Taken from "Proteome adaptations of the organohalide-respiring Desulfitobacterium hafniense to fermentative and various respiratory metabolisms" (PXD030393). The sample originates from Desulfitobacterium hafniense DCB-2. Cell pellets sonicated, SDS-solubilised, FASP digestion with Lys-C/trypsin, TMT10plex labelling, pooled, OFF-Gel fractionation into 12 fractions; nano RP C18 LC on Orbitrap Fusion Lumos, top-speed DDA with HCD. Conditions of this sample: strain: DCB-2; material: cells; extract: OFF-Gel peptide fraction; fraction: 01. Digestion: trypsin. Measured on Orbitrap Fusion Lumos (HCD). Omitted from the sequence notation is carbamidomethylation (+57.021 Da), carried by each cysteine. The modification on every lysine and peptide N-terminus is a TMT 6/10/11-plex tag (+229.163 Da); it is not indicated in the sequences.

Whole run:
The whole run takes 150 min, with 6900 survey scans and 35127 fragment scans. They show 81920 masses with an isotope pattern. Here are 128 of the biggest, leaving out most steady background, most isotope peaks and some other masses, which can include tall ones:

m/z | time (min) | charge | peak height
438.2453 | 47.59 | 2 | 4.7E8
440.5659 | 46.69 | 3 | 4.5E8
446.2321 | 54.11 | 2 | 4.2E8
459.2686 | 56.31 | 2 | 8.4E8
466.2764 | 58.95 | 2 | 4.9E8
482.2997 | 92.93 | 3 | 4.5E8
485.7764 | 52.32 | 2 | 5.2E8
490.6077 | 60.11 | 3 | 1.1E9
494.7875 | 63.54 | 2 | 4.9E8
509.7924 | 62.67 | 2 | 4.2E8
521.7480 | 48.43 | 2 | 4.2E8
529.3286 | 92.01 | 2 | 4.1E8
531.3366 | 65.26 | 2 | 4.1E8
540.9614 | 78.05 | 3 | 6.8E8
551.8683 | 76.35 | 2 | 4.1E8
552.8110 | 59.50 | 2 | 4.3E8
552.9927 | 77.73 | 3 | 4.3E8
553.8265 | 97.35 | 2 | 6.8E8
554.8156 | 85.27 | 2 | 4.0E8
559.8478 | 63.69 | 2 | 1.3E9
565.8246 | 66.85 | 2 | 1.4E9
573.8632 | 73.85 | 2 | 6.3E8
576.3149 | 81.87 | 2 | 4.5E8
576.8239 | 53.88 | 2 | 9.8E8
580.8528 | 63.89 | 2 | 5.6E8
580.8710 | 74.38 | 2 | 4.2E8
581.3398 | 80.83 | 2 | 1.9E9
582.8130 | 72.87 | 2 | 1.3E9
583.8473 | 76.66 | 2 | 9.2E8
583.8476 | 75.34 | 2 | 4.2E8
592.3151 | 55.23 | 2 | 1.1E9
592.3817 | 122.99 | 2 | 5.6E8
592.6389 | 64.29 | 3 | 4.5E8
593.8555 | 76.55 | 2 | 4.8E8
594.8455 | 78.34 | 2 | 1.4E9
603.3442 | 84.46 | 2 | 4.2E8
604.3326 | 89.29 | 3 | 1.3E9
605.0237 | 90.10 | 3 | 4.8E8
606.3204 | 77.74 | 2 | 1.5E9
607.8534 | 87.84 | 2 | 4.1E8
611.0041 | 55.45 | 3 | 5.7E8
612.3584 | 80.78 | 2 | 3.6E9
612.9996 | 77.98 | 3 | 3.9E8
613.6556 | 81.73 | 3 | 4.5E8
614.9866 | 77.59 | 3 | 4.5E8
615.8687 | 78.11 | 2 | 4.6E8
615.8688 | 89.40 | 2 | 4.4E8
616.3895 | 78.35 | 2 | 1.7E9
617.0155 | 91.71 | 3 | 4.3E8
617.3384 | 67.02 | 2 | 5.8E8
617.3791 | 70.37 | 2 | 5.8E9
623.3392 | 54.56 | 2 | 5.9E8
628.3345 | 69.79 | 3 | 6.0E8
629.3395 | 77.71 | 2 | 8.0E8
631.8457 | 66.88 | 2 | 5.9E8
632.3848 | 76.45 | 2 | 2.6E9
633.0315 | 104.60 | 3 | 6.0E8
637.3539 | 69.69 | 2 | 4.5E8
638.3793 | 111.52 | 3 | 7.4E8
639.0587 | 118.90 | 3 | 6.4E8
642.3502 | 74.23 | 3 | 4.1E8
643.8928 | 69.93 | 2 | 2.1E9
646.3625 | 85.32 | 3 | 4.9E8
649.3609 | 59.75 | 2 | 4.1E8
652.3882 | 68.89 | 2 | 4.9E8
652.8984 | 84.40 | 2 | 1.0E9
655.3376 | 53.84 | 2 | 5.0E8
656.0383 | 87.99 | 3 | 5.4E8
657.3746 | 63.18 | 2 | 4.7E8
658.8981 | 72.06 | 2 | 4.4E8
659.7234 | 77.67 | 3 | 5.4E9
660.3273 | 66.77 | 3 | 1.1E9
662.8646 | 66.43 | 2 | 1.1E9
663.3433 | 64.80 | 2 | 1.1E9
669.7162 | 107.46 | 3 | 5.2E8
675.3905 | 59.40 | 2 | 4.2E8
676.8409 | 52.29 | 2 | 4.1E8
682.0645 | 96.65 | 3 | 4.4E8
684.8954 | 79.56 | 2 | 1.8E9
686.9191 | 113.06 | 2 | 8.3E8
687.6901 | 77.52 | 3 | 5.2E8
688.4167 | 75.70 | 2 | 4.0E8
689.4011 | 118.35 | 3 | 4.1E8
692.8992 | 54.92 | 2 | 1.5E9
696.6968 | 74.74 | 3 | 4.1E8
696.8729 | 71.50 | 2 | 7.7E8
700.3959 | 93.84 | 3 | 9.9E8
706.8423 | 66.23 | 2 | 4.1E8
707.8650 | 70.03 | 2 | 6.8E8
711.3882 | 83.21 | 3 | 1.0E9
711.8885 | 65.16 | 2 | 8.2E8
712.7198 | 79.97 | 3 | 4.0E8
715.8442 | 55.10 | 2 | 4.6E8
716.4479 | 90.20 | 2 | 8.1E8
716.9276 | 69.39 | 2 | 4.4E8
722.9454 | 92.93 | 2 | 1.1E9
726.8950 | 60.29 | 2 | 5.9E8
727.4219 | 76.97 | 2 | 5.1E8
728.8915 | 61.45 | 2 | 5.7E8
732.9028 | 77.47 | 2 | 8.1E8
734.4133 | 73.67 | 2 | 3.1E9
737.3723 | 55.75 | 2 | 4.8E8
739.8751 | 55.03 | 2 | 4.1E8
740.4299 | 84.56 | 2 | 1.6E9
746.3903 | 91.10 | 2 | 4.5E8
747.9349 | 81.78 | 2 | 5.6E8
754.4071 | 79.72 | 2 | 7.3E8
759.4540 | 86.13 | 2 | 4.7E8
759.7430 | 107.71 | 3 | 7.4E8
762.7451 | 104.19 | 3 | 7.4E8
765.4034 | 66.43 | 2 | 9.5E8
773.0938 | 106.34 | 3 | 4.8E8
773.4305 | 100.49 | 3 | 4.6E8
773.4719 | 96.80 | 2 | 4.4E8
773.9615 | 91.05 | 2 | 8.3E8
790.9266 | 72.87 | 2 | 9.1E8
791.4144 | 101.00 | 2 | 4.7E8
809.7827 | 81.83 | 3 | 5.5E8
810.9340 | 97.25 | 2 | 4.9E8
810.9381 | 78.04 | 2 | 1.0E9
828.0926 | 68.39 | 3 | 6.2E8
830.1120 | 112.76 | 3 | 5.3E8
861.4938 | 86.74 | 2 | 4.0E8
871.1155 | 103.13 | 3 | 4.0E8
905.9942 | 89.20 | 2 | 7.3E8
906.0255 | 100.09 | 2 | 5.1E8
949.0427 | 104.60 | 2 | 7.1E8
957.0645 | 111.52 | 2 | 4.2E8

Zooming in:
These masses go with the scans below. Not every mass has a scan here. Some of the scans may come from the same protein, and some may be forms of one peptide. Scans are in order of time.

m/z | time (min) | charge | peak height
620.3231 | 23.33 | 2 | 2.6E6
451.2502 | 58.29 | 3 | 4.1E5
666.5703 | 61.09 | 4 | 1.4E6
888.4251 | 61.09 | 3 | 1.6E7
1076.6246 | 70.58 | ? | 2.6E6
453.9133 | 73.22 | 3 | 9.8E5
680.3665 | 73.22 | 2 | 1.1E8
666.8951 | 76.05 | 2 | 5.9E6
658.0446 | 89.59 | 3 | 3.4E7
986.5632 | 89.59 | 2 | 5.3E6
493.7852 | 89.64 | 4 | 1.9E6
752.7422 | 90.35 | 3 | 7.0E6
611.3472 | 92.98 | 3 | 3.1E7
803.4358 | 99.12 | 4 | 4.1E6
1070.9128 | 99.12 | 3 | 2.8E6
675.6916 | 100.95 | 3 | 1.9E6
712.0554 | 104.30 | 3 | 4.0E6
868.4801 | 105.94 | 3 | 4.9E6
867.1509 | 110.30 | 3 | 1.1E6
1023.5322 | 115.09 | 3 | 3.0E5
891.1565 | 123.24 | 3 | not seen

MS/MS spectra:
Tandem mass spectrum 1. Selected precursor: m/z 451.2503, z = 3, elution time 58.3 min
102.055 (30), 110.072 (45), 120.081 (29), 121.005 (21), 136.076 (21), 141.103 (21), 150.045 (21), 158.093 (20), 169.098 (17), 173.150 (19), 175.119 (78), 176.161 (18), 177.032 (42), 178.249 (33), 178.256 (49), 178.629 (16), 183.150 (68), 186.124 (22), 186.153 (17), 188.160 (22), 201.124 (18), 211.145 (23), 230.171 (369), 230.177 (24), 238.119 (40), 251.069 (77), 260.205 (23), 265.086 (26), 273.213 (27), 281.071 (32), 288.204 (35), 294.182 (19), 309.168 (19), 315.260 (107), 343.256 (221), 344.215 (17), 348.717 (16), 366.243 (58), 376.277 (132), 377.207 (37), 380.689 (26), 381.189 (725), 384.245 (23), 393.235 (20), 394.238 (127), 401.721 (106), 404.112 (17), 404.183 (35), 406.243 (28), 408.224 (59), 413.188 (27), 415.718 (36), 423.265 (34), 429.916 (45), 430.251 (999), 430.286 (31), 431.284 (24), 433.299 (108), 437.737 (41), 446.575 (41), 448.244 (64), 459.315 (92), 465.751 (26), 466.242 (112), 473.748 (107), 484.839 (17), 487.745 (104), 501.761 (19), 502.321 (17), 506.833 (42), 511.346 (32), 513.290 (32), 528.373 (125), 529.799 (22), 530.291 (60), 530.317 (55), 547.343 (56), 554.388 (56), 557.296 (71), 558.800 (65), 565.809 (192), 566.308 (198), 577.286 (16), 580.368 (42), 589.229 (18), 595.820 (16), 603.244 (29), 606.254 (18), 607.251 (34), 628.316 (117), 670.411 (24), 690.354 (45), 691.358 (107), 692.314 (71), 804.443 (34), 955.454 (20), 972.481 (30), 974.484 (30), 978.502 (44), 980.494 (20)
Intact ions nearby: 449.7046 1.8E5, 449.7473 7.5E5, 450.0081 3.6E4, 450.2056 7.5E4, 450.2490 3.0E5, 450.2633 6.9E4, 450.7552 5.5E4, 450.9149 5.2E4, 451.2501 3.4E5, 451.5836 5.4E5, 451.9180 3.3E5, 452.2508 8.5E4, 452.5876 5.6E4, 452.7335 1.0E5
What each peak is:
y1	376.277
y2	433.299
y3	547.343
b1	377.207
b2	448.244
b3	577.286
b4	692.314
y3-NH3	530.317
b2-CH4SO	384.245
b3-CH4SO	513.290
b4-CH4SO	628.316
precursor-CH4SO+++	429.916
imm E	102.055
tag ion	230.171
Leading candidate: M(+15.99)AEDLNGK [high]

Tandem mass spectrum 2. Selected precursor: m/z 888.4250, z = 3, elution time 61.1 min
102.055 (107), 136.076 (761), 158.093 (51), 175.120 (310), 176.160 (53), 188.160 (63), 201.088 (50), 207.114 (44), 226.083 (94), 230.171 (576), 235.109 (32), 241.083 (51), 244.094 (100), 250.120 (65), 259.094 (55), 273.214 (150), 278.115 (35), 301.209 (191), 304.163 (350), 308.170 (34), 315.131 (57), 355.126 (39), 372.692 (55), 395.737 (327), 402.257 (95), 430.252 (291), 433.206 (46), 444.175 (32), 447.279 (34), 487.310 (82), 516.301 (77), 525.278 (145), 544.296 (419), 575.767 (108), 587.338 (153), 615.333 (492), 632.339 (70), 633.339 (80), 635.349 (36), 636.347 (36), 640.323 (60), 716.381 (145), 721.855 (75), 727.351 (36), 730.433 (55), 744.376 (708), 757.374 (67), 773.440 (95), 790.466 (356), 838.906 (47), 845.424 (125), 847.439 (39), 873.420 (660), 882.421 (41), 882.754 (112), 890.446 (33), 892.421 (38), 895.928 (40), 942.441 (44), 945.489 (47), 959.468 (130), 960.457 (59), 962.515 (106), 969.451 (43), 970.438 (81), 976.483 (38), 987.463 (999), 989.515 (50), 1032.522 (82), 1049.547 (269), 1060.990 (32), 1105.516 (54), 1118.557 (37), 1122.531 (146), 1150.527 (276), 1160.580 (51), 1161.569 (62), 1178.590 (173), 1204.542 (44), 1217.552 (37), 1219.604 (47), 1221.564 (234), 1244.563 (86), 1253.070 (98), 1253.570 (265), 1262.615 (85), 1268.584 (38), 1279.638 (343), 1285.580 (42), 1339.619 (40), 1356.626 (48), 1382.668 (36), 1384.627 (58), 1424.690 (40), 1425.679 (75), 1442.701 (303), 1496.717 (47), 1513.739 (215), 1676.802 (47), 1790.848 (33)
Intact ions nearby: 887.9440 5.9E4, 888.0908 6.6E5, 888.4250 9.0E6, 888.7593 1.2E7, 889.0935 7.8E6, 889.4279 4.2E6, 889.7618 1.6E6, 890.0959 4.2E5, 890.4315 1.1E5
What each peak is:
y1	175.120
y2	304.163
y3	433.206
y4	790.466
y4++	395.737
y6	962.515
y7	1049.547
y7++	525.278
y8	1178.590
y9	1279.638
y9++	640.323
y10	1442.701
y10++	721.855
y11	1513.739
y11++	757.374
y12	1676.802
y12++	838.906
y13	1790.848
y13++	895.928
y14++	960.457
b1	301.209
b2	430.252
b3	544.296
b4	615.333
b5	744.376
b6	873.420
b7	987.463
b8	1150.527
b9	1221.564
b10	1384.627
y1-NH3	158.093
y4-NH3	773.440
y6-NH3	945.489
y7-NH3	1032.522
y8-H2O	1160.580
y8-NH3	1161.569
y9-NH3	1262.615
y10-H2O	1424.690
y10-NH3	1425.679
y11-NH3	1496.717
b5-NH3	727.351
b7-H2O	969.451
b7-NH3	970.438
b9-NH3	1204.542
a1	273.214
a2	402.257
a3	516.301
a4	587.338
a5	716.381
a6	845.424
a7	959.468
a8	1122.531
a10	1356.626
precursor-H2O+++	882.421
precursor-NH3+++	882.754
int AE	201.088
int YA-CO	207.114
int EN-H2O	226.083
int YA	235.109
int EE-H2O	241.083
int EN	244.094
int NY-CO	250.120
int EE	259.094
int NY	278.115
int ENA	315.131
int ENAE	444.175
int KE	487.310
imm E	102.055
imm Y	136.076
tag ion	230.171
Leading candidate: AENAEENYAYTESGDKEER [very high]

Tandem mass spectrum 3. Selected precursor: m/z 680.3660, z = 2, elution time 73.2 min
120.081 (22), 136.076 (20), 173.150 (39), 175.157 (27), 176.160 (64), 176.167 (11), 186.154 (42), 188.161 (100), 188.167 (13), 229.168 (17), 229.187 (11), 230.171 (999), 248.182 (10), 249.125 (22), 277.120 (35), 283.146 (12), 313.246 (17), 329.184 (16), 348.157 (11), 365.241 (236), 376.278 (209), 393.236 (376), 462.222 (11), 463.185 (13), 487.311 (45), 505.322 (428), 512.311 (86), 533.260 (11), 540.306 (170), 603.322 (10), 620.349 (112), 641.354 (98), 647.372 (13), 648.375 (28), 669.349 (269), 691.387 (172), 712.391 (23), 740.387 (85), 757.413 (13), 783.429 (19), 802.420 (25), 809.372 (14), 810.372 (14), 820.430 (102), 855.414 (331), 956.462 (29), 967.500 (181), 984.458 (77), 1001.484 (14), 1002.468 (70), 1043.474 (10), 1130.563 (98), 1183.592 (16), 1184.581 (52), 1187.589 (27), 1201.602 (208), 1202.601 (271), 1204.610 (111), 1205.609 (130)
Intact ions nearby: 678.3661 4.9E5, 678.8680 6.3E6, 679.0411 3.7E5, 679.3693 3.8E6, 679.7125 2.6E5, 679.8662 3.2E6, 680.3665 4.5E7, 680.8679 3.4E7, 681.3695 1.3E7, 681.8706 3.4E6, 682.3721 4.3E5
What each peak is:
y1	376.278
y2	505.322
y3	620.349
y4	691.387
y5	820.430
y6	967.500
b1	393.236
b2	540.306
b3	669.349
b4	740.387
b5	855.414
b6	984.458
y2-H2O	487.311
y3-NH3	603.322
y5-H2O	802.420
a1	365.241
a2	512.311
a3	641.354
a4	712.391
a6	956.462
int FE-CO	249.125
int FE	277.120
int FEA	348.157
int FEAD	463.185
imm F	120.081
imm Y	136.076
tag ion	230.171
Leading candidate: YFEADEK [very high]

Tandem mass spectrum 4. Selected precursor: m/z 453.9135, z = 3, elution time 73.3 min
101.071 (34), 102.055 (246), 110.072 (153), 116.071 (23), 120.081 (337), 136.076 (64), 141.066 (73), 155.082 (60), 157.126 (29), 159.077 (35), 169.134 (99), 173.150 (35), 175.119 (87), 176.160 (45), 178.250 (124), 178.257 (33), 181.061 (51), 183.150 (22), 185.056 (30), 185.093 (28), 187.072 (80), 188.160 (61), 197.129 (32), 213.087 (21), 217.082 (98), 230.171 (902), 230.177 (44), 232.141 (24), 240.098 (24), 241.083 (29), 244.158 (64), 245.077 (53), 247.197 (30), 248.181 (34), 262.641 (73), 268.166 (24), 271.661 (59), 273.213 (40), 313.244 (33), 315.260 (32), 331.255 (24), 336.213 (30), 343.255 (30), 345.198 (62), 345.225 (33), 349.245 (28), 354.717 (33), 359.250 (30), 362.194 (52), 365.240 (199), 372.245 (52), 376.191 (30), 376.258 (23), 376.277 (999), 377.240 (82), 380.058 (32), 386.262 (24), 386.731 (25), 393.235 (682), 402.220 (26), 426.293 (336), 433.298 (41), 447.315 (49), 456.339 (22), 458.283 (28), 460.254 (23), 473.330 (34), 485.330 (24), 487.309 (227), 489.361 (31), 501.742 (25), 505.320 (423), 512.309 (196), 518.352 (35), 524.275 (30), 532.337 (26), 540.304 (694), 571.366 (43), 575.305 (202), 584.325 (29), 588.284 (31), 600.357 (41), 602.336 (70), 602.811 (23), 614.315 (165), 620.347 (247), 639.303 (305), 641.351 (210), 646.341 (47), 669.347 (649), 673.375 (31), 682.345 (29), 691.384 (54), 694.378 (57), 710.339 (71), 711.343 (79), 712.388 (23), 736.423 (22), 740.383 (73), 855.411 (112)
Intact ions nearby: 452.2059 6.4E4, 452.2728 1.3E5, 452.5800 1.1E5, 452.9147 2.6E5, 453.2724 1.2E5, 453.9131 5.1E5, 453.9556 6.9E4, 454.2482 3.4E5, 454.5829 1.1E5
The same neutral mass as scan 3, at another charge and at about the same time. The peaks in common include that scan's b2, b3, b4, b5, y1, y2, y3 and y4.
What each peak is:
y1	376.277
y2	505.320
y3	620.347
y4	691.384
b1	393.235
b2	540.304
b3	669.347
b4	740.383
b5	855.411
y1-NH3	359.250
y2-H2O	487.309
y2-H2O++	244.158
y3-H2O	602.336
y4-H2O	673.375
a1	365.240
a2	512.309
a3	641.351
a4	712.388
int AD-CO	159.077
int AD	187.072
int DE-CO	217.082
int DE	245.077
imm E	102.055
imm F	120.081
imm Y	136.076
tag ion	230.171
Leading candidate: YFEADEK [very high]

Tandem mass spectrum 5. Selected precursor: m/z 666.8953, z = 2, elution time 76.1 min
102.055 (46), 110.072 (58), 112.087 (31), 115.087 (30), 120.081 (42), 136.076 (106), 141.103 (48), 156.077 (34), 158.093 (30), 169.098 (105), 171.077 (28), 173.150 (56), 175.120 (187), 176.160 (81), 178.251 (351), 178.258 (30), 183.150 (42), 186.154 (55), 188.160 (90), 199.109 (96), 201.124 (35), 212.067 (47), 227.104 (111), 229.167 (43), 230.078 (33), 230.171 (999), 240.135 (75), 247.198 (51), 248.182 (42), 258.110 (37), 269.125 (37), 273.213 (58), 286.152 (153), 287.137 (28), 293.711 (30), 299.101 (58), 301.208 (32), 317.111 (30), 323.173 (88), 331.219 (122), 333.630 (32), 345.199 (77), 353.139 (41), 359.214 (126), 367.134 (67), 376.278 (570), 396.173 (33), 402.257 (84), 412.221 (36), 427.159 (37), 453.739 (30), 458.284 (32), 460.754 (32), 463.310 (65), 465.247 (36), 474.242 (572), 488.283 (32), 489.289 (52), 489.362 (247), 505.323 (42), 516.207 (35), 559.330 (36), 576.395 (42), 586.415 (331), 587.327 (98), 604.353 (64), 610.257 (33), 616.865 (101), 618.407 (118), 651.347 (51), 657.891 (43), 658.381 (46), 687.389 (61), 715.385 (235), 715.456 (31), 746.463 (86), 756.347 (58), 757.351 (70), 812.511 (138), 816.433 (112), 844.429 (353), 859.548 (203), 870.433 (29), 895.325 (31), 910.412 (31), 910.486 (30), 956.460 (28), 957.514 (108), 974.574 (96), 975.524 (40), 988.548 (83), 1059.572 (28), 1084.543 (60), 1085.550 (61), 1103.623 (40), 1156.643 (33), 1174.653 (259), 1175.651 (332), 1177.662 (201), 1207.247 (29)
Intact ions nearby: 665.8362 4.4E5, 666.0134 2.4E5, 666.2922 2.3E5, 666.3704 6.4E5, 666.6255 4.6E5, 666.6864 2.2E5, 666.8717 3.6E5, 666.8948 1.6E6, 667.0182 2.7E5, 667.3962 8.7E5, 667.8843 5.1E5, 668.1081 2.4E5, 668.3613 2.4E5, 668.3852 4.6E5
What each peak is:
y1	376.278
y2	489.362
y3	618.407
y4	746.463
y5	859.548
y6	974.574
b1	359.214
b2	474.242
b3	587.327
b4	715.385
b5	844.429
b6	957.514
a1	331.219
a3	559.330
a4	687.389
a5	816.433
precursor-H2O++	657.891
precursor-NH3++	658.381
imm E	102.055
tag ion	230.171
Leading candidate: EDLQELK [very high]

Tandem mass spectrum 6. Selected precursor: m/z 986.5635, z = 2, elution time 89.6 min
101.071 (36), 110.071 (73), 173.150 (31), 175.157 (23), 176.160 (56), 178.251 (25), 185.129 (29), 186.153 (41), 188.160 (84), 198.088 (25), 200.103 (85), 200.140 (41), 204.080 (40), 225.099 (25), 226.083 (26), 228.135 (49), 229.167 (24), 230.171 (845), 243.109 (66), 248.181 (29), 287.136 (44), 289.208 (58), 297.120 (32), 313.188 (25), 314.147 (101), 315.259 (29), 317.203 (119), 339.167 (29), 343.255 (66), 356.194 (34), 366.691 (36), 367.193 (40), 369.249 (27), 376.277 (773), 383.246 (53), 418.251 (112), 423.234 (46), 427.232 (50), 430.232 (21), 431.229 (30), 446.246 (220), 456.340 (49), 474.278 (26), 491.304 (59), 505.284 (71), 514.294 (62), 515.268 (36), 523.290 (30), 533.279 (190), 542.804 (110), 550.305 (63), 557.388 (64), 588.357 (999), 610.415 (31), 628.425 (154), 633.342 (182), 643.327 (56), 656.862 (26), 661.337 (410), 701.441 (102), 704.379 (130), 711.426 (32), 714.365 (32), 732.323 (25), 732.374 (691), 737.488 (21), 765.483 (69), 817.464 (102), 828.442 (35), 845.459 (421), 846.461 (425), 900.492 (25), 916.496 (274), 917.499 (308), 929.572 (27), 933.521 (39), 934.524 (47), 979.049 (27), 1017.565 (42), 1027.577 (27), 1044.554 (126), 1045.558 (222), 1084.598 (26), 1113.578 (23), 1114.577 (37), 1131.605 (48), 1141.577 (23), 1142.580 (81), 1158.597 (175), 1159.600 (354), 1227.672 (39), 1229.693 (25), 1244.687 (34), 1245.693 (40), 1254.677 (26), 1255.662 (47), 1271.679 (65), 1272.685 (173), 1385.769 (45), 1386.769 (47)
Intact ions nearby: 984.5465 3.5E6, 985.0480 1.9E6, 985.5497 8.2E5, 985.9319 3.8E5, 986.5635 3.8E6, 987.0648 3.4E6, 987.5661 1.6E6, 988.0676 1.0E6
What each peak is:
y1	376.277
y2	491.304
y3	588.357
y4	701.441
b1	317.203
b2	446.246
b3	533.279
b4	661.337
b5	732.374
b6	845.459
b7	916.496
b8	1044.554
b9	1158.597
b10	1271.679
y2-NH3	474.278
y11-H2O++	711.426
b3-H2O	515.268
b4-H2O	643.327
b5-H2O	714.365
b9-NH3	1141.577
a1	289.208
a2	418.251
a3	505.284
a4	633.342
a5	704.379
a6	817.464
int AL	185.129
int QA	200.103
int NL-CO	200.140
int NL	228.135
int QN	243.109
int SQA	287.136
int QAL	313.188
int AQN	314.147
int QNL	356.194
int LAQN	427.232
imm Q	101.071
tag ion	230.171
b6 isotope	846.461
b7 isotope	917.499
Leading candidate: SESQALAQNLIPDK [very high]

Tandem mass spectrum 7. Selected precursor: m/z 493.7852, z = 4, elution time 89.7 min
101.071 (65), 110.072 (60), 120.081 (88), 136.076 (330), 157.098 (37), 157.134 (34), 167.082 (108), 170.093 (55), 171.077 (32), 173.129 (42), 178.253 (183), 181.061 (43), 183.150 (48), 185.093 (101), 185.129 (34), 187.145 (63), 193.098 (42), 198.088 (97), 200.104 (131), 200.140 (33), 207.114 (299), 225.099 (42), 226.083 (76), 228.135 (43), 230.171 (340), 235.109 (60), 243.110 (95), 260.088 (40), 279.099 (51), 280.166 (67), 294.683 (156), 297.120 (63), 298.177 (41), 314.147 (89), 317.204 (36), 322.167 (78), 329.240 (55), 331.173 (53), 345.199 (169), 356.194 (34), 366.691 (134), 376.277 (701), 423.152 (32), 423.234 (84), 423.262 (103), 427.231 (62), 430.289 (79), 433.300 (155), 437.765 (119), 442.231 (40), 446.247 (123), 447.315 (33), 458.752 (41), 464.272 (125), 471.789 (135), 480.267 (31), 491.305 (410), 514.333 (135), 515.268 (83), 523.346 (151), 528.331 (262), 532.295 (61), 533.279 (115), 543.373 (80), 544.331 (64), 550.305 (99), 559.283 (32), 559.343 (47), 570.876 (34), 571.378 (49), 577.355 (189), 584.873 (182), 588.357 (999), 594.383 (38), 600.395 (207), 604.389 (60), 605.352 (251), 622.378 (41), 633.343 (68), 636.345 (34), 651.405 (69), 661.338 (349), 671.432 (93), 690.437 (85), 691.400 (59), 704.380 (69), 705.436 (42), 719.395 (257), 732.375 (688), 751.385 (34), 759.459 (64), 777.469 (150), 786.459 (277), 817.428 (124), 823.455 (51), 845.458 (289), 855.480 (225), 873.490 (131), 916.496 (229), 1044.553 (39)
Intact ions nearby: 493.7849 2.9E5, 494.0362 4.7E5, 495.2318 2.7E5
The same neutral mass as scan 6, at another charge and at about the same time. Shared peaks include that scan's b4, b5, b6, b7, b8, y1, y2 and y3.
What each peak is:
y1	376.277
y2	491.305
y3	588.357
y3++	294.683
b1	317.204
b2	446.247
b3	533.279
b4	661.338
b5	732.375
b6	845.458
b7	916.496
b8	1044.553
b3-H2O	515.268
a4	633.343
a5	704.380
int AQN	314.147
int QNL	356.194
int LAQN	427.231
imm Q	101.071
tag ion	230.171
Leading candidate: SESQALAQNLIPDK [very high]

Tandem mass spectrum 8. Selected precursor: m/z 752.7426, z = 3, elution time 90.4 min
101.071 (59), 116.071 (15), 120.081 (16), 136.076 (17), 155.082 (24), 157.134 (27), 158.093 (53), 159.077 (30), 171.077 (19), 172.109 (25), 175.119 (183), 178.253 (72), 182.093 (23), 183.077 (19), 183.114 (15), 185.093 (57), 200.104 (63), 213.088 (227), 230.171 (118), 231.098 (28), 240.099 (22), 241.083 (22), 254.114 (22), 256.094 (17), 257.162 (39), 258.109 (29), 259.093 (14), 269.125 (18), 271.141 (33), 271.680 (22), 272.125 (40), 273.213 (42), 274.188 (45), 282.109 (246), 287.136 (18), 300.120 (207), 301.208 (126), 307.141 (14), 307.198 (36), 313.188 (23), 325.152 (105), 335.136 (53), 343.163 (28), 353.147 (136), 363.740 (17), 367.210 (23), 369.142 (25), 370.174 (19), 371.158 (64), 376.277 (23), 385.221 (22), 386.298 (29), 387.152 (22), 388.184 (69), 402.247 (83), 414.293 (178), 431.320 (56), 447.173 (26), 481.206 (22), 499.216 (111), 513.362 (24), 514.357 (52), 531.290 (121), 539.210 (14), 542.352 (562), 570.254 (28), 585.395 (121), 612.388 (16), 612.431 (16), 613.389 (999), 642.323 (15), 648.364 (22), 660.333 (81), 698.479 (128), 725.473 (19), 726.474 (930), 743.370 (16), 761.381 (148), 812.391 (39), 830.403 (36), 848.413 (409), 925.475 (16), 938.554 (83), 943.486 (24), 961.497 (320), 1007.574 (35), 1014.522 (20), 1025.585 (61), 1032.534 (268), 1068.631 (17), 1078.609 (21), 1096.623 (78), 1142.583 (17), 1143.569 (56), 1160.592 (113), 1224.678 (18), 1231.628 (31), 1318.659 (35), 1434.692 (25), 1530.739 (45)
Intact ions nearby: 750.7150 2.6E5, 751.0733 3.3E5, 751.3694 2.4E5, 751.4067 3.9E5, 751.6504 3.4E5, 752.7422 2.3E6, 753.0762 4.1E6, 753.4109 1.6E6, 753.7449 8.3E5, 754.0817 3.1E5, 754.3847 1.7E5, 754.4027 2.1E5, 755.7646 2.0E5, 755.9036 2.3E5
What each peak is:
y1	175.119
y2	274.188
y3	402.247
y4	531.290
y5	660.333
y6	761.381
y7	848.413
y8	961.497
y9	1032.534
y10	1160.592
y11	1231.628
y12	1318.659
y14	1530.739
b1	301.208
b2	414.293
b3	542.352
b4	613.389
b5	726.474
b7	938.554
b8	1025.585
b9	1096.623
b10	1224.678
y1-NH3	158.093
y2-NH3	257.162
y3-NH3	385.221
y5-H2O	642.323
y6-H2O	743.370
y7-H2O	830.403
y8-H2O	943.486
y9-H2O	1014.522
y10-H2O	1142.583
y10-NH3	1143.569
b8-H2O	1007.574
b9-H2O	1078.609
a1	273.213
a2	386.298
a3	514.357
a4	585.395
a5	698.479
a9	1068.631
int SA	159.077
int QA-CO	172.109
int PD-CO	185.093
int QA	200.104
int PD	213.088
int TE	231.098
int EQ-H2O	240.099
int EE-H2O	241.083
int EQ	258.109
int EE	259.093
int SAQ-H2O	269.125
int AQA	271.141
int PDS-H2O	282.109
int SAQ	287.136
int PDS	300.120
int LQA	313.188
int EEQ-H2O	369.142
int PDSA	371.158
int EEQ	387.152
int STEE	447.173
int PDSAQ	499.216
int PDSAQA	570.254
imm Q	101.071
tag ion	230.171
Leading candidate: ALQALPDSAQALSTEEQVR [very high]

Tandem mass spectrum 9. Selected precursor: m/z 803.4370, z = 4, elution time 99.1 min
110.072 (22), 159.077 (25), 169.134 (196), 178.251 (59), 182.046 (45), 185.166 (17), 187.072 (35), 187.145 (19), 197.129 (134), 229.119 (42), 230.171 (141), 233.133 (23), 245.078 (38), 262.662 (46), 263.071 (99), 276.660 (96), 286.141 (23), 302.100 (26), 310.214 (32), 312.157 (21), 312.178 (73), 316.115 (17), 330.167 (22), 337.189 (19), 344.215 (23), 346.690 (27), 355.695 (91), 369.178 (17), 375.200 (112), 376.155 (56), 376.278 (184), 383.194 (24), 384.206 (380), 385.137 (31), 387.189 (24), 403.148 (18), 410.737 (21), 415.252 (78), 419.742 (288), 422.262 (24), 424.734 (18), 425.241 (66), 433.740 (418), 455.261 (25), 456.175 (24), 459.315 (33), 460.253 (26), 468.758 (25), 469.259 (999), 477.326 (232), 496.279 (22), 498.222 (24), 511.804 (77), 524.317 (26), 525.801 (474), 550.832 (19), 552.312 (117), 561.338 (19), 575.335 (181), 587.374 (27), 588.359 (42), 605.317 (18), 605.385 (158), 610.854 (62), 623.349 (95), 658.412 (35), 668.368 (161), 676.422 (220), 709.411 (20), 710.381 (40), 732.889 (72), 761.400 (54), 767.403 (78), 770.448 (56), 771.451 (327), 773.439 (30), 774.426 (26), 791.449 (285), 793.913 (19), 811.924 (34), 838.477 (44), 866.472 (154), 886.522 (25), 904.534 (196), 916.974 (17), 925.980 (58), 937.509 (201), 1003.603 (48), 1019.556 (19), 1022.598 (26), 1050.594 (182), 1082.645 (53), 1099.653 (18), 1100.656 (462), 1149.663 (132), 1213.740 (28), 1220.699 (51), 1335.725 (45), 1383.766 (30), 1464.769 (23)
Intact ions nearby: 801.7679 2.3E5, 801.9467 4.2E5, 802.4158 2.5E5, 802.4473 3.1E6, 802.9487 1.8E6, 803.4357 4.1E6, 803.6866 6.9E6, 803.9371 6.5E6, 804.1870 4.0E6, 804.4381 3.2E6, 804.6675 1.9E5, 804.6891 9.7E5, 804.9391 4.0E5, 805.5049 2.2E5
What each peak is:
y1	376.278
y2	477.326
y3	605.385
y4	676.422
y5	791.449
y6	904.534
y7	1003.603
y8	1100.656
y8++	550.832
y9	1213.740
b1	344.215
b2	415.252
b3	552.312
b3++	276.660
b4	623.349
b4++	312.178
b5	710.381
b5++	355.695
b6	767.403
b6++	384.206
b7	866.472
b7++	433.740
b8	937.509
b8++	469.259
b9	1050.594
b9++	525.801
b10	1149.663
b10++	575.335
b11	1220.699
b11++	610.854
b12	1335.725
b12++	668.368
b13	1464.769
b13++	732.889
b14++	761.400
b15++	811.924
b17++	925.980
y2-H2O	459.315
y3-H2O	587.374
y3-NH3	588.359
y4-H2O	658.412
y5-H2O	773.439
y5-NH3	774.426
y6-H2O	886.522
y8-H2O	1082.645
b5-H2O++	346.690
b6-H2O++	375.200
b7-H2O++	424.734
b8-H2O++	460.253
b17-H2O++	916.974
a3	524.317
a7	838.477
a9	1022.598
int AS	159.077
int PV-CO	169.134
int AD	187.072
int PV	197.129
int ID	229.119
int DE	245.078
int DM(+15.99)	263.071
int VAD	286.141
int DEG	302.100
int LPV	310.214
int TID-H2O	312.157
int ADE	316.115
int TID	330.167
int IDM(+15.99)	376.155
int GTID	387.189
int DEGT	403.148
int PVID	425.241
int PVIDA	496.279
imm H	110.072
tag ion	230.171
Leading candidate: NAHASGVALVADEGTIDM(+15.99)LPVIDAQTK [very high]

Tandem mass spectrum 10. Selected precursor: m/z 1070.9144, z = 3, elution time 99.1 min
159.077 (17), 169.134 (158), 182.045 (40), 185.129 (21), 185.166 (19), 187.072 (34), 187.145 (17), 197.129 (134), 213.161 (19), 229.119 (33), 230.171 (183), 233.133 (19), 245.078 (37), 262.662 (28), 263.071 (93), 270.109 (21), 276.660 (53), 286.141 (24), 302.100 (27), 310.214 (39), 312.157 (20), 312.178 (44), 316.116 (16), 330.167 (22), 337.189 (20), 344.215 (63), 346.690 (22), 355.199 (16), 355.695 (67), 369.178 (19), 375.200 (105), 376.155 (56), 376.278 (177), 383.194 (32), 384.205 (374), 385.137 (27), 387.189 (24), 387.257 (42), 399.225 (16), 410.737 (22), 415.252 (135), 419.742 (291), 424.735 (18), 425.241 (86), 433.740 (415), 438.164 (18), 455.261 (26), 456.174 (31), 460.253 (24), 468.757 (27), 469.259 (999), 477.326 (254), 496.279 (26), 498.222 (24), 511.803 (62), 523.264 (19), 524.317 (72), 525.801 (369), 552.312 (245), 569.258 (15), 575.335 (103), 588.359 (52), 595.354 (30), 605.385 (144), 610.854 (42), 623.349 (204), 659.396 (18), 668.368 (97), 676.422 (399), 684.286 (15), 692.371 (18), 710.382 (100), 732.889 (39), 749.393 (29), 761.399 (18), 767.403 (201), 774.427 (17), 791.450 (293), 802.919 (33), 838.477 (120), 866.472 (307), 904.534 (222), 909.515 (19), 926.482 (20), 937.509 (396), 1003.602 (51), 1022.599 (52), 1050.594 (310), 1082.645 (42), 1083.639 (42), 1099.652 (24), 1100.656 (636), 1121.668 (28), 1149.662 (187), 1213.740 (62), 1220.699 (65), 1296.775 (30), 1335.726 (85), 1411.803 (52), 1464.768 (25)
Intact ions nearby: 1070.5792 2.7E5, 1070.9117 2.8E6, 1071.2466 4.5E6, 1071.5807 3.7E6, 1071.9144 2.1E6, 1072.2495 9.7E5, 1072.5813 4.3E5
The same neutral mass as scan 9, in a different charge state and at about the same time. Shared peaks include scan 9's y2, y3, y4, y5, y6, y7, y8 and y9.
What each peak is:
y1	376.278
y2	477.326
y3	605.385
y4	676.422
y5	791.450
y6	904.534
y7	1003.602
y8	1100.656
y9	1213.740
b1	344.215
b2	415.252
b3	552.312
b3++	276.660
b4	623.349
b4++	312.178
b5	710.382
b5++	355.695
b6	767.403
b6++	384.205
b7	866.472
b7++	433.740
b8	937.509
b8++	469.259
b9	1050.594
b9++	525.801
b10	1149.662
b10++	575.335
b11	1220.699
b11++	610.854
b12	1335.726
b12++	668.368
b13	1464.768
b13++	732.889
b14++	761.399
y3-NH3	588.359
y4-NH3	659.396
y5-NH3	774.427
y8-H2O	1082.645
y8-NH3	1083.639
y10-CH4SO	1296.775
y11-CH4SO	1411.803
b5-H2O	692.371
b5-H2O++	346.690
b6-H2O	749.393
b6-H2O++	375.200
b7-H2O++	424.735
b8-H2O++	460.253
b15-H2O++	802.919
a2	387.257
a3	524.317
a4	595.354
a7	838.477
a8	909.515
a9	1022.599
a10	1121.668
int AS	159.077
int PV-CO	169.134
int AL	185.129
int LV-CO	185.166
int AD	187.072
int PV	197.129
int LV	213.161
int ID	229.119
int DE	245.078
int DM(+15.99)	263.071
int VAD	286.141
int DEG	302.100
int LPV	310.214
int TID-H2O	312.157
int ADE	316.116
int TID	330.167
int IDM(+15.99)	376.155
int GTID	387.189
int LVAD	399.225
int PVID	425.241
int PVIDA	496.279
tag ion	230.171
Leading candidate: NAHASGVALVADEGTIDM(+15.99)LPVIDAQTK [very high]

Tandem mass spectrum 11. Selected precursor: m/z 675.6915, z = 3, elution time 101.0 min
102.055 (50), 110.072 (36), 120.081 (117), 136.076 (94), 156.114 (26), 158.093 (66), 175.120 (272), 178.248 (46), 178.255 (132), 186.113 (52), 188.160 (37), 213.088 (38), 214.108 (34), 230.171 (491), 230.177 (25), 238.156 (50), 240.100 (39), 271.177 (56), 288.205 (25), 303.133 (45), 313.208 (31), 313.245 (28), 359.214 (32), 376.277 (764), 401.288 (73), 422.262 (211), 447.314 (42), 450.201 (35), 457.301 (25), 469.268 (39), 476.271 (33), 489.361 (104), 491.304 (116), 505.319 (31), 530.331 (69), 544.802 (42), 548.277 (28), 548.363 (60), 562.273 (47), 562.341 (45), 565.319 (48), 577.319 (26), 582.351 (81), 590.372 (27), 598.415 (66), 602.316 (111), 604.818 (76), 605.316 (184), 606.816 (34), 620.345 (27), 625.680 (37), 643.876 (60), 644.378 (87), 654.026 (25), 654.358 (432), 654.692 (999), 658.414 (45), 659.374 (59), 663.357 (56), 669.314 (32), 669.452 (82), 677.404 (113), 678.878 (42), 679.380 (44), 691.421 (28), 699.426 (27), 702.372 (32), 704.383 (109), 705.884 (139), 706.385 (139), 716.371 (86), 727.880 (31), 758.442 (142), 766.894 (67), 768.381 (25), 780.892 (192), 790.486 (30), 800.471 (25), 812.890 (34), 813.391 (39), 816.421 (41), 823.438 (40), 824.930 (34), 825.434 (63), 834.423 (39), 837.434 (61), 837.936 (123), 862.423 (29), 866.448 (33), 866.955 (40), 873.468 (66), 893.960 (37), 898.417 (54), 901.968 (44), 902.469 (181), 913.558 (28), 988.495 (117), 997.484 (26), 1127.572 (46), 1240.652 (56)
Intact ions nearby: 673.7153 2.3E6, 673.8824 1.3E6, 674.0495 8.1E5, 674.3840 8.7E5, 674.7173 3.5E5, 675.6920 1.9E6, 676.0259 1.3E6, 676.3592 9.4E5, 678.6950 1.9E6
What each peak is:
y1	175.120
y2	288.205
y3	401.288
y4	530.331
y5	659.374
y6	758.442
y7	873.468
y8	988.495
y11++	678.878
y13++	824.930
b3	669.314
b4	768.381
b11++	812.890
y1-NH3	158.093
y2-NH3	271.177
y9-NH3	1127.572
y10-NH3	1240.652
y10-H2O++	620.345
y13-NH3++	816.421
b2-CH4SO	476.271
b3-CH4SO	605.316
b4-CH4SO	704.383
precursor-CH4SO+++	654.358
imm E	102.055
imm Y	136.076
tag ion	230.171
precursor-CH4SO+++ isotope	654.692
y11++ isotope	679.380
b11++ isotope	813.391
y13++ isotope	825.434
Leading candidate: M(+15.99)YEVIRDDVEELIR [very high]

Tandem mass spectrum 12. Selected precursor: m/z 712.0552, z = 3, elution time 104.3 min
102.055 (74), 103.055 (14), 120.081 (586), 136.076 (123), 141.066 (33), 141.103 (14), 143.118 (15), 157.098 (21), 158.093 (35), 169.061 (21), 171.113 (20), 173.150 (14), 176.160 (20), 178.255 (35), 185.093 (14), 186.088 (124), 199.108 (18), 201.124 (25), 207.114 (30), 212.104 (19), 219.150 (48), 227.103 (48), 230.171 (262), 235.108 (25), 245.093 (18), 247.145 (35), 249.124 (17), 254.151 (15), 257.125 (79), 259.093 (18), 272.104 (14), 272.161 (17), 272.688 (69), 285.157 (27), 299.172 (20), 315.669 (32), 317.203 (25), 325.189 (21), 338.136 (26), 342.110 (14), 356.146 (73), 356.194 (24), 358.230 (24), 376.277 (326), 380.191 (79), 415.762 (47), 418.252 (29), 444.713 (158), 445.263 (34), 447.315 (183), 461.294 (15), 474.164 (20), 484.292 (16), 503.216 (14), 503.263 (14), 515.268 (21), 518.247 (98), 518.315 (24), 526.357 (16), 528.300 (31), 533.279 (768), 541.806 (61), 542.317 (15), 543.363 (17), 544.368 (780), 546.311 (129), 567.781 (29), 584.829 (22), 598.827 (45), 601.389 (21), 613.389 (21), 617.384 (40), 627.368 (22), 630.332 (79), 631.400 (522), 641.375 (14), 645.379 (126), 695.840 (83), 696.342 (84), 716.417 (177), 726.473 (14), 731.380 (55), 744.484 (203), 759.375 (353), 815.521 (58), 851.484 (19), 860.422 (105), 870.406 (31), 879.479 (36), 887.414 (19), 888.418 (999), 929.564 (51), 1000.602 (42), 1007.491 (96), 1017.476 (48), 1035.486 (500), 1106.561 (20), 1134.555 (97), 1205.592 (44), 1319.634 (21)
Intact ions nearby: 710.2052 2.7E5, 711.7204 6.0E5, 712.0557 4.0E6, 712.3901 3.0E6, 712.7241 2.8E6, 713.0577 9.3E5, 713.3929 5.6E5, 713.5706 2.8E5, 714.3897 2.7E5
What each peak is:
y1	376.277
y2	447.315
y3	544.368
y3++	272.688
y4	631.400
y5	744.484
y6	815.521
y7	929.564
y8	1000.602
b1	317.203
b2	418.252
b3	533.279
b4	630.332
b5	759.375
b6	888.418
b7	1035.486
b8	1134.555
b9	1205.592
b10	1319.634
y3-H2O	526.357
y4-H2O	613.389
y5-H2O	726.473
b3-H2O	515.268
b6-H2O	870.406
b7-H2O	1017.476
a5	731.380
a6	860.422
a7	1007.491
a8	1106.561
int VA-CO	143.118
int SP-CO	157.098
int AN-CO	158.093
int VA	171.113
int SP	185.093
int AN	186.088
int PE-CO	199.108
int LS	201.124
int FV-CO	219.150
int PE	227.103
int FV	247.145
int ALS-H2O	254.151
int ANA	257.125
int EE	259.093
int ALS	272.161
int VAN	285.157
int NAL	299.172
int PEE-H2O	338.136
int PEE	356.146
int VANA	356.194
int PEEF	503.216
imm E	102.055
imm F	120.081
tag ion	230.171
Leading candidate: STDPEEFVANALSPAK [very high]

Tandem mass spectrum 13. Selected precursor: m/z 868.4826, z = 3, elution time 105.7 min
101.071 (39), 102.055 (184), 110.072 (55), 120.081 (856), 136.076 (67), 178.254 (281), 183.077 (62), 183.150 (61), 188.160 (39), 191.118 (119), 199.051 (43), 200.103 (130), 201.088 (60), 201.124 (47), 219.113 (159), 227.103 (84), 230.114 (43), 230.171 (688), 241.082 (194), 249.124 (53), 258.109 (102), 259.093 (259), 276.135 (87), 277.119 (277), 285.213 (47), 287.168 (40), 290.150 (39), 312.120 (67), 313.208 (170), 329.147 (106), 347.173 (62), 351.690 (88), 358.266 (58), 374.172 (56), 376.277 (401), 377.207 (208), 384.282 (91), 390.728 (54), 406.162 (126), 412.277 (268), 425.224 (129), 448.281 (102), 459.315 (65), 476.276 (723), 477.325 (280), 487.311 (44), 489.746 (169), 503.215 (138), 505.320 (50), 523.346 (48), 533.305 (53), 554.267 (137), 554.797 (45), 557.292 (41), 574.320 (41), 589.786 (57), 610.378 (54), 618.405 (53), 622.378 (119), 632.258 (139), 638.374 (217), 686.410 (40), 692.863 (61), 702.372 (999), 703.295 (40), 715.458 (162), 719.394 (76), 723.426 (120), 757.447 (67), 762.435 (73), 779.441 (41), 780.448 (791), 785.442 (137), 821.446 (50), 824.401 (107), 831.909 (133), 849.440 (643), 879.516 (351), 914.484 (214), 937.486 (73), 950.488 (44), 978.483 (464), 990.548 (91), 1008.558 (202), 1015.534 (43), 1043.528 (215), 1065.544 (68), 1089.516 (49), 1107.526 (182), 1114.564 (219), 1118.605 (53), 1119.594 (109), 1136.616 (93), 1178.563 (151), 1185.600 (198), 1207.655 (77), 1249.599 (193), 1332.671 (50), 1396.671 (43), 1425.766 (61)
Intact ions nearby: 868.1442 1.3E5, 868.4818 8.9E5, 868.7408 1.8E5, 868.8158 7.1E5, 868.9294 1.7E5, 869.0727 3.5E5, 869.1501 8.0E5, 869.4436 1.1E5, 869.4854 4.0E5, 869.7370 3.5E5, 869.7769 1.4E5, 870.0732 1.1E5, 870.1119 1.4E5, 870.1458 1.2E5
What each peak is:
y1	376.277
y2	505.320
y3	618.405
y4	715.458
b5++	533.305
b7++	692.863
b9++	831.909
y1-H2O	358.266
y2-H2O	487.311
imm E	102.055
imm Y	136.076
tag ion	230.171
Leading candidate: KAYEDEW(+3.99)YDLLPIEK [low]

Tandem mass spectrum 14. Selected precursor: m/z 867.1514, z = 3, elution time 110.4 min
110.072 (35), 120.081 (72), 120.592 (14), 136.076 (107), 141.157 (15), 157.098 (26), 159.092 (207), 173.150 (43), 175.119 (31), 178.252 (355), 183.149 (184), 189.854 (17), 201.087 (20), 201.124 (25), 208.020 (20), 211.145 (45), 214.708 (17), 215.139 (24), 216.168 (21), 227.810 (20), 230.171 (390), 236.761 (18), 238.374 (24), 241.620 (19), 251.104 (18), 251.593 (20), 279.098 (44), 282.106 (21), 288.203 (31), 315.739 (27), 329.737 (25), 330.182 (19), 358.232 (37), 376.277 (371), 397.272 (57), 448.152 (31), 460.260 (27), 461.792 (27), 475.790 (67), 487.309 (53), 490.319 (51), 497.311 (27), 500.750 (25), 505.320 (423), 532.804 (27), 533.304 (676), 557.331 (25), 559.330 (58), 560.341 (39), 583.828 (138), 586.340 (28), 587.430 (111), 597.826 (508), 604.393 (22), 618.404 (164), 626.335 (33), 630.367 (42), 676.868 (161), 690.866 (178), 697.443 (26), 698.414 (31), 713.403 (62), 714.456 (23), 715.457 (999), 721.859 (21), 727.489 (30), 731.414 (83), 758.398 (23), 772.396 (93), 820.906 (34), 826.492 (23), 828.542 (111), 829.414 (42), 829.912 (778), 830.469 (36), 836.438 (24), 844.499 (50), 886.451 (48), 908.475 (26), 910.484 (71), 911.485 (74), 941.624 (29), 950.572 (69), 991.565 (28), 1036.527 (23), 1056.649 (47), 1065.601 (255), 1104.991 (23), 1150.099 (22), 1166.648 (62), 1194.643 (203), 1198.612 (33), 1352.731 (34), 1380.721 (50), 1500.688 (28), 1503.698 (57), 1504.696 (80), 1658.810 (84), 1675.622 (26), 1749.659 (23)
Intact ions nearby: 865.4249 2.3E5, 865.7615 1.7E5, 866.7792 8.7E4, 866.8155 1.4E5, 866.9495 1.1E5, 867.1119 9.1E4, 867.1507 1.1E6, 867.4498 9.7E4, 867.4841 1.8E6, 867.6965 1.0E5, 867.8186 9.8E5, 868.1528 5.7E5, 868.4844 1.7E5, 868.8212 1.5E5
What each peak is:
y1	376.277
y2	505.320
y3	618.404
y4	715.457
y4++	358.232
y5	828.542
y6	941.624
y7	1056.649
b1	587.430
b2++	329.737
b4	950.572
b4++	475.790
b5	1065.601
b5++	533.304
b6	1194.643
b6++	597.826
b7	1380.721
b7++	690.866
b8++	772.396
b9	1658.810
b9++	829.912
b10++	886.451
y2-H2O	487.309
y4-H2O	697.443
b9-H2O++	820.906
a6	1166.648
a7	1352.731
int LP-CO	183.149
int LP	211.145
int YD-CO	251.104
int YD	279.098
imm Y	136.076
imm W	159.092
tag ion	230.171
Leading candidate: KAYEDEWYDLLPIEK [very high]

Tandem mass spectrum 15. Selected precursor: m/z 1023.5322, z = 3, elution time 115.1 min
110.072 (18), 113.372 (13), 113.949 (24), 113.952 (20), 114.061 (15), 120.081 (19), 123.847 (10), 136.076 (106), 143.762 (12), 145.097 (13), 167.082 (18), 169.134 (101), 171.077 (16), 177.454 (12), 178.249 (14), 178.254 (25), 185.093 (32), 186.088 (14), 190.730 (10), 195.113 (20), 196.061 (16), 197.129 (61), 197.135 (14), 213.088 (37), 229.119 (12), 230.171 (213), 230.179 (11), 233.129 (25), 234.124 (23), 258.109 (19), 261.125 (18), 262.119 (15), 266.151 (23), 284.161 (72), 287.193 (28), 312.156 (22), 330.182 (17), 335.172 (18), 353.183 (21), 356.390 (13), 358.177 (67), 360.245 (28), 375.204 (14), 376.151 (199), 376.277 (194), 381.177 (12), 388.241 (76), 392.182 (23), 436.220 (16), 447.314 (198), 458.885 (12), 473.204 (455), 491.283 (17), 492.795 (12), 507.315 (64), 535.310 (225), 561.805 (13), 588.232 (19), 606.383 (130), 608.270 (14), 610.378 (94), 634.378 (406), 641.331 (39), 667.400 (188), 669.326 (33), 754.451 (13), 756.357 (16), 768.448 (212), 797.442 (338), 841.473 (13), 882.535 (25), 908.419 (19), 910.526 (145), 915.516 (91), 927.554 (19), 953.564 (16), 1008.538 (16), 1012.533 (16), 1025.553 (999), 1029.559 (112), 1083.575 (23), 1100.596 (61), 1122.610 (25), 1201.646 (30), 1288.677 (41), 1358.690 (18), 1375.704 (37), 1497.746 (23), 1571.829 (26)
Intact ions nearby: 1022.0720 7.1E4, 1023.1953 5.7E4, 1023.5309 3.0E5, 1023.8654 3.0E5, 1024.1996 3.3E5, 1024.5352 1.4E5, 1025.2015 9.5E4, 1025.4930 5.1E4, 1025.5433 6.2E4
What each peak is:
y1	376.277
y2	447.314
y3	610.378
y4	667.400
y5	768.448
y6	915.516
y7	1029.559
y8	1100.596
y9	1201.646
y10	1288.677
y11	1375.704
y13	1571.829
b1	287.193
b2	388.241
b3	535.310
b4	634.378
b5	797.442
b6	910.526
b7	1025.553
b8	1122.610
b11	1497.746
y7-NH3	1012.533
y8-NH3	1083.575
y11-NH3	1358.690
a2	360.245
a3	507.315
a4	606.383
a6	882.535
int PV-CO	169.134
int DP-CO	185.093
int AN	186.088
int PP	195.113
int PV	197.129
int DP	213.088
int LD	229.119
int PY-CO	233.129
int NF-CO	234.124
int PY	261.125
int NF	262.119
int PVS-H2O	266.151
int PVS	284.161
int DPV	312.156
int PPY	358.177
int PYD	376.151
int YLD	392.182
int DPPY	473.204
int PPYDPV	669.326
imm F	120.081
imm Y	136.076
tag ion	230.171
Leading candidate: GTFVYLDPPYDPVSSTANFTGYAK [very high]

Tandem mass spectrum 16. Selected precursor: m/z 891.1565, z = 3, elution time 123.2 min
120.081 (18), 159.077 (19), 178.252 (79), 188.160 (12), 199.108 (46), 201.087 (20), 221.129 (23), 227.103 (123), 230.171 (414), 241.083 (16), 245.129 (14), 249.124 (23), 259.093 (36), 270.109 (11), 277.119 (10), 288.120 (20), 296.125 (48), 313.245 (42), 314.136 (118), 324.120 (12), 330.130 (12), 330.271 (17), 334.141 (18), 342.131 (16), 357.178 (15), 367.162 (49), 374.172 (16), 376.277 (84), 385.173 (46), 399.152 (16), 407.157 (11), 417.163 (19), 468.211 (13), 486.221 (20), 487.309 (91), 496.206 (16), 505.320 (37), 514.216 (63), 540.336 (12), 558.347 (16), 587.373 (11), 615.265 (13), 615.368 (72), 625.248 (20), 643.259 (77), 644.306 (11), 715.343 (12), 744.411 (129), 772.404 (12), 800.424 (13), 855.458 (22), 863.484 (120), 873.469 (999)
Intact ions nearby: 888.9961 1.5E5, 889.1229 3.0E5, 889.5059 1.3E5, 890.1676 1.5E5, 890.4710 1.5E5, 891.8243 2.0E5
What each peak is: none made
Leading candidate: no peptide assigned

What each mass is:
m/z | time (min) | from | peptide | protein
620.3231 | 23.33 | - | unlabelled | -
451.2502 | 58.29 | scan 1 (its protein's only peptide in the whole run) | M(+15.99)AEDLNGK | RNP-1 like RNA-binding protein (B8FUR6) (rests on one peptide)
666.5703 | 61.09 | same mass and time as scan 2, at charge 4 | AENAEENYAYTESGDKEER | nusA
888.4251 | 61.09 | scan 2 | AENAEENYAYTESGDKEER | nusA
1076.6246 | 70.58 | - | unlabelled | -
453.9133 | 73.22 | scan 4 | YFEADEK | nusA
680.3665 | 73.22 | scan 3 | YFEADEK | nusA
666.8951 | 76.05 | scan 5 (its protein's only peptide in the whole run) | EDLQELK | Transcriptional repressor, CopY family (B8FR60) (rests on one peptide)
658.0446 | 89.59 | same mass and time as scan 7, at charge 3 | SESQALAQNLIPDK | nusA
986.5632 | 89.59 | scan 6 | SESQALAQNLIPDK | nusA
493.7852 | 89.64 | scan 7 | SESQALAQNLIPDK | nusA
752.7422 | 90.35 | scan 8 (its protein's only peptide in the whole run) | ALQALPDSAQALSTEEQVR | ruvA (rests on one peptide)
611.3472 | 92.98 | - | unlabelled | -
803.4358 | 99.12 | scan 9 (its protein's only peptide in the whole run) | NAHASGVALVADEGTIDM(+15.99)LPVIDAQTK | Uncharacterized protein (B8G1A5) (rests on one peptide)
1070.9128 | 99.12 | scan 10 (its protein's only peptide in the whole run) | NAHASGVALVADEGTIDM(+15.99)LPVIDAQTK | Uncharacterized protein (B8G1A5) (rests on one peptide)
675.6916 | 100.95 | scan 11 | M(+15.99)YEVIRDDVEELIR | Site-specific DNA-methyltransferase (adenine-specific) (B8FZG4)
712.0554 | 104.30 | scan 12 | STDPEEFVANALSPAK | nusA
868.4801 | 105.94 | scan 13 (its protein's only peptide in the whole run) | KAYEDEW(+3.99)YDLLPIEK (only a guess) | Uncharacterized protein (B8G0P5), if the peptide is right (rests on one peptide)
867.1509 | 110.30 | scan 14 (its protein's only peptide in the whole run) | KAYEDEWYDLLPIEK | Uncharacterized protein (B8G0P5) (rests on one peptide)
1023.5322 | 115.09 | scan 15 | GTFVYLDPPYDPVSSTANFTGYAK | Site-specific DNA-methyltransferase (adenine-specific) (B8FZG4)
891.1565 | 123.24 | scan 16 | unlabelled | -

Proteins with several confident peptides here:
- Scans 2, 3, 4, 6, 7 and 12: 4 peptides of Transcription termination/antitermination protein NusA (nusA, B8FR09). These scans cover residues 276-291, 339-352, 444-462 and 473-479 of its 493 residues.
- Scans 11 and 15: 2 peptides of Site-specific DNA-methyltransferase (adenine-specific) (Dhaf_0179, B8FZG4). These scans cover residues 66-79 and 183-206 of its 278 residues.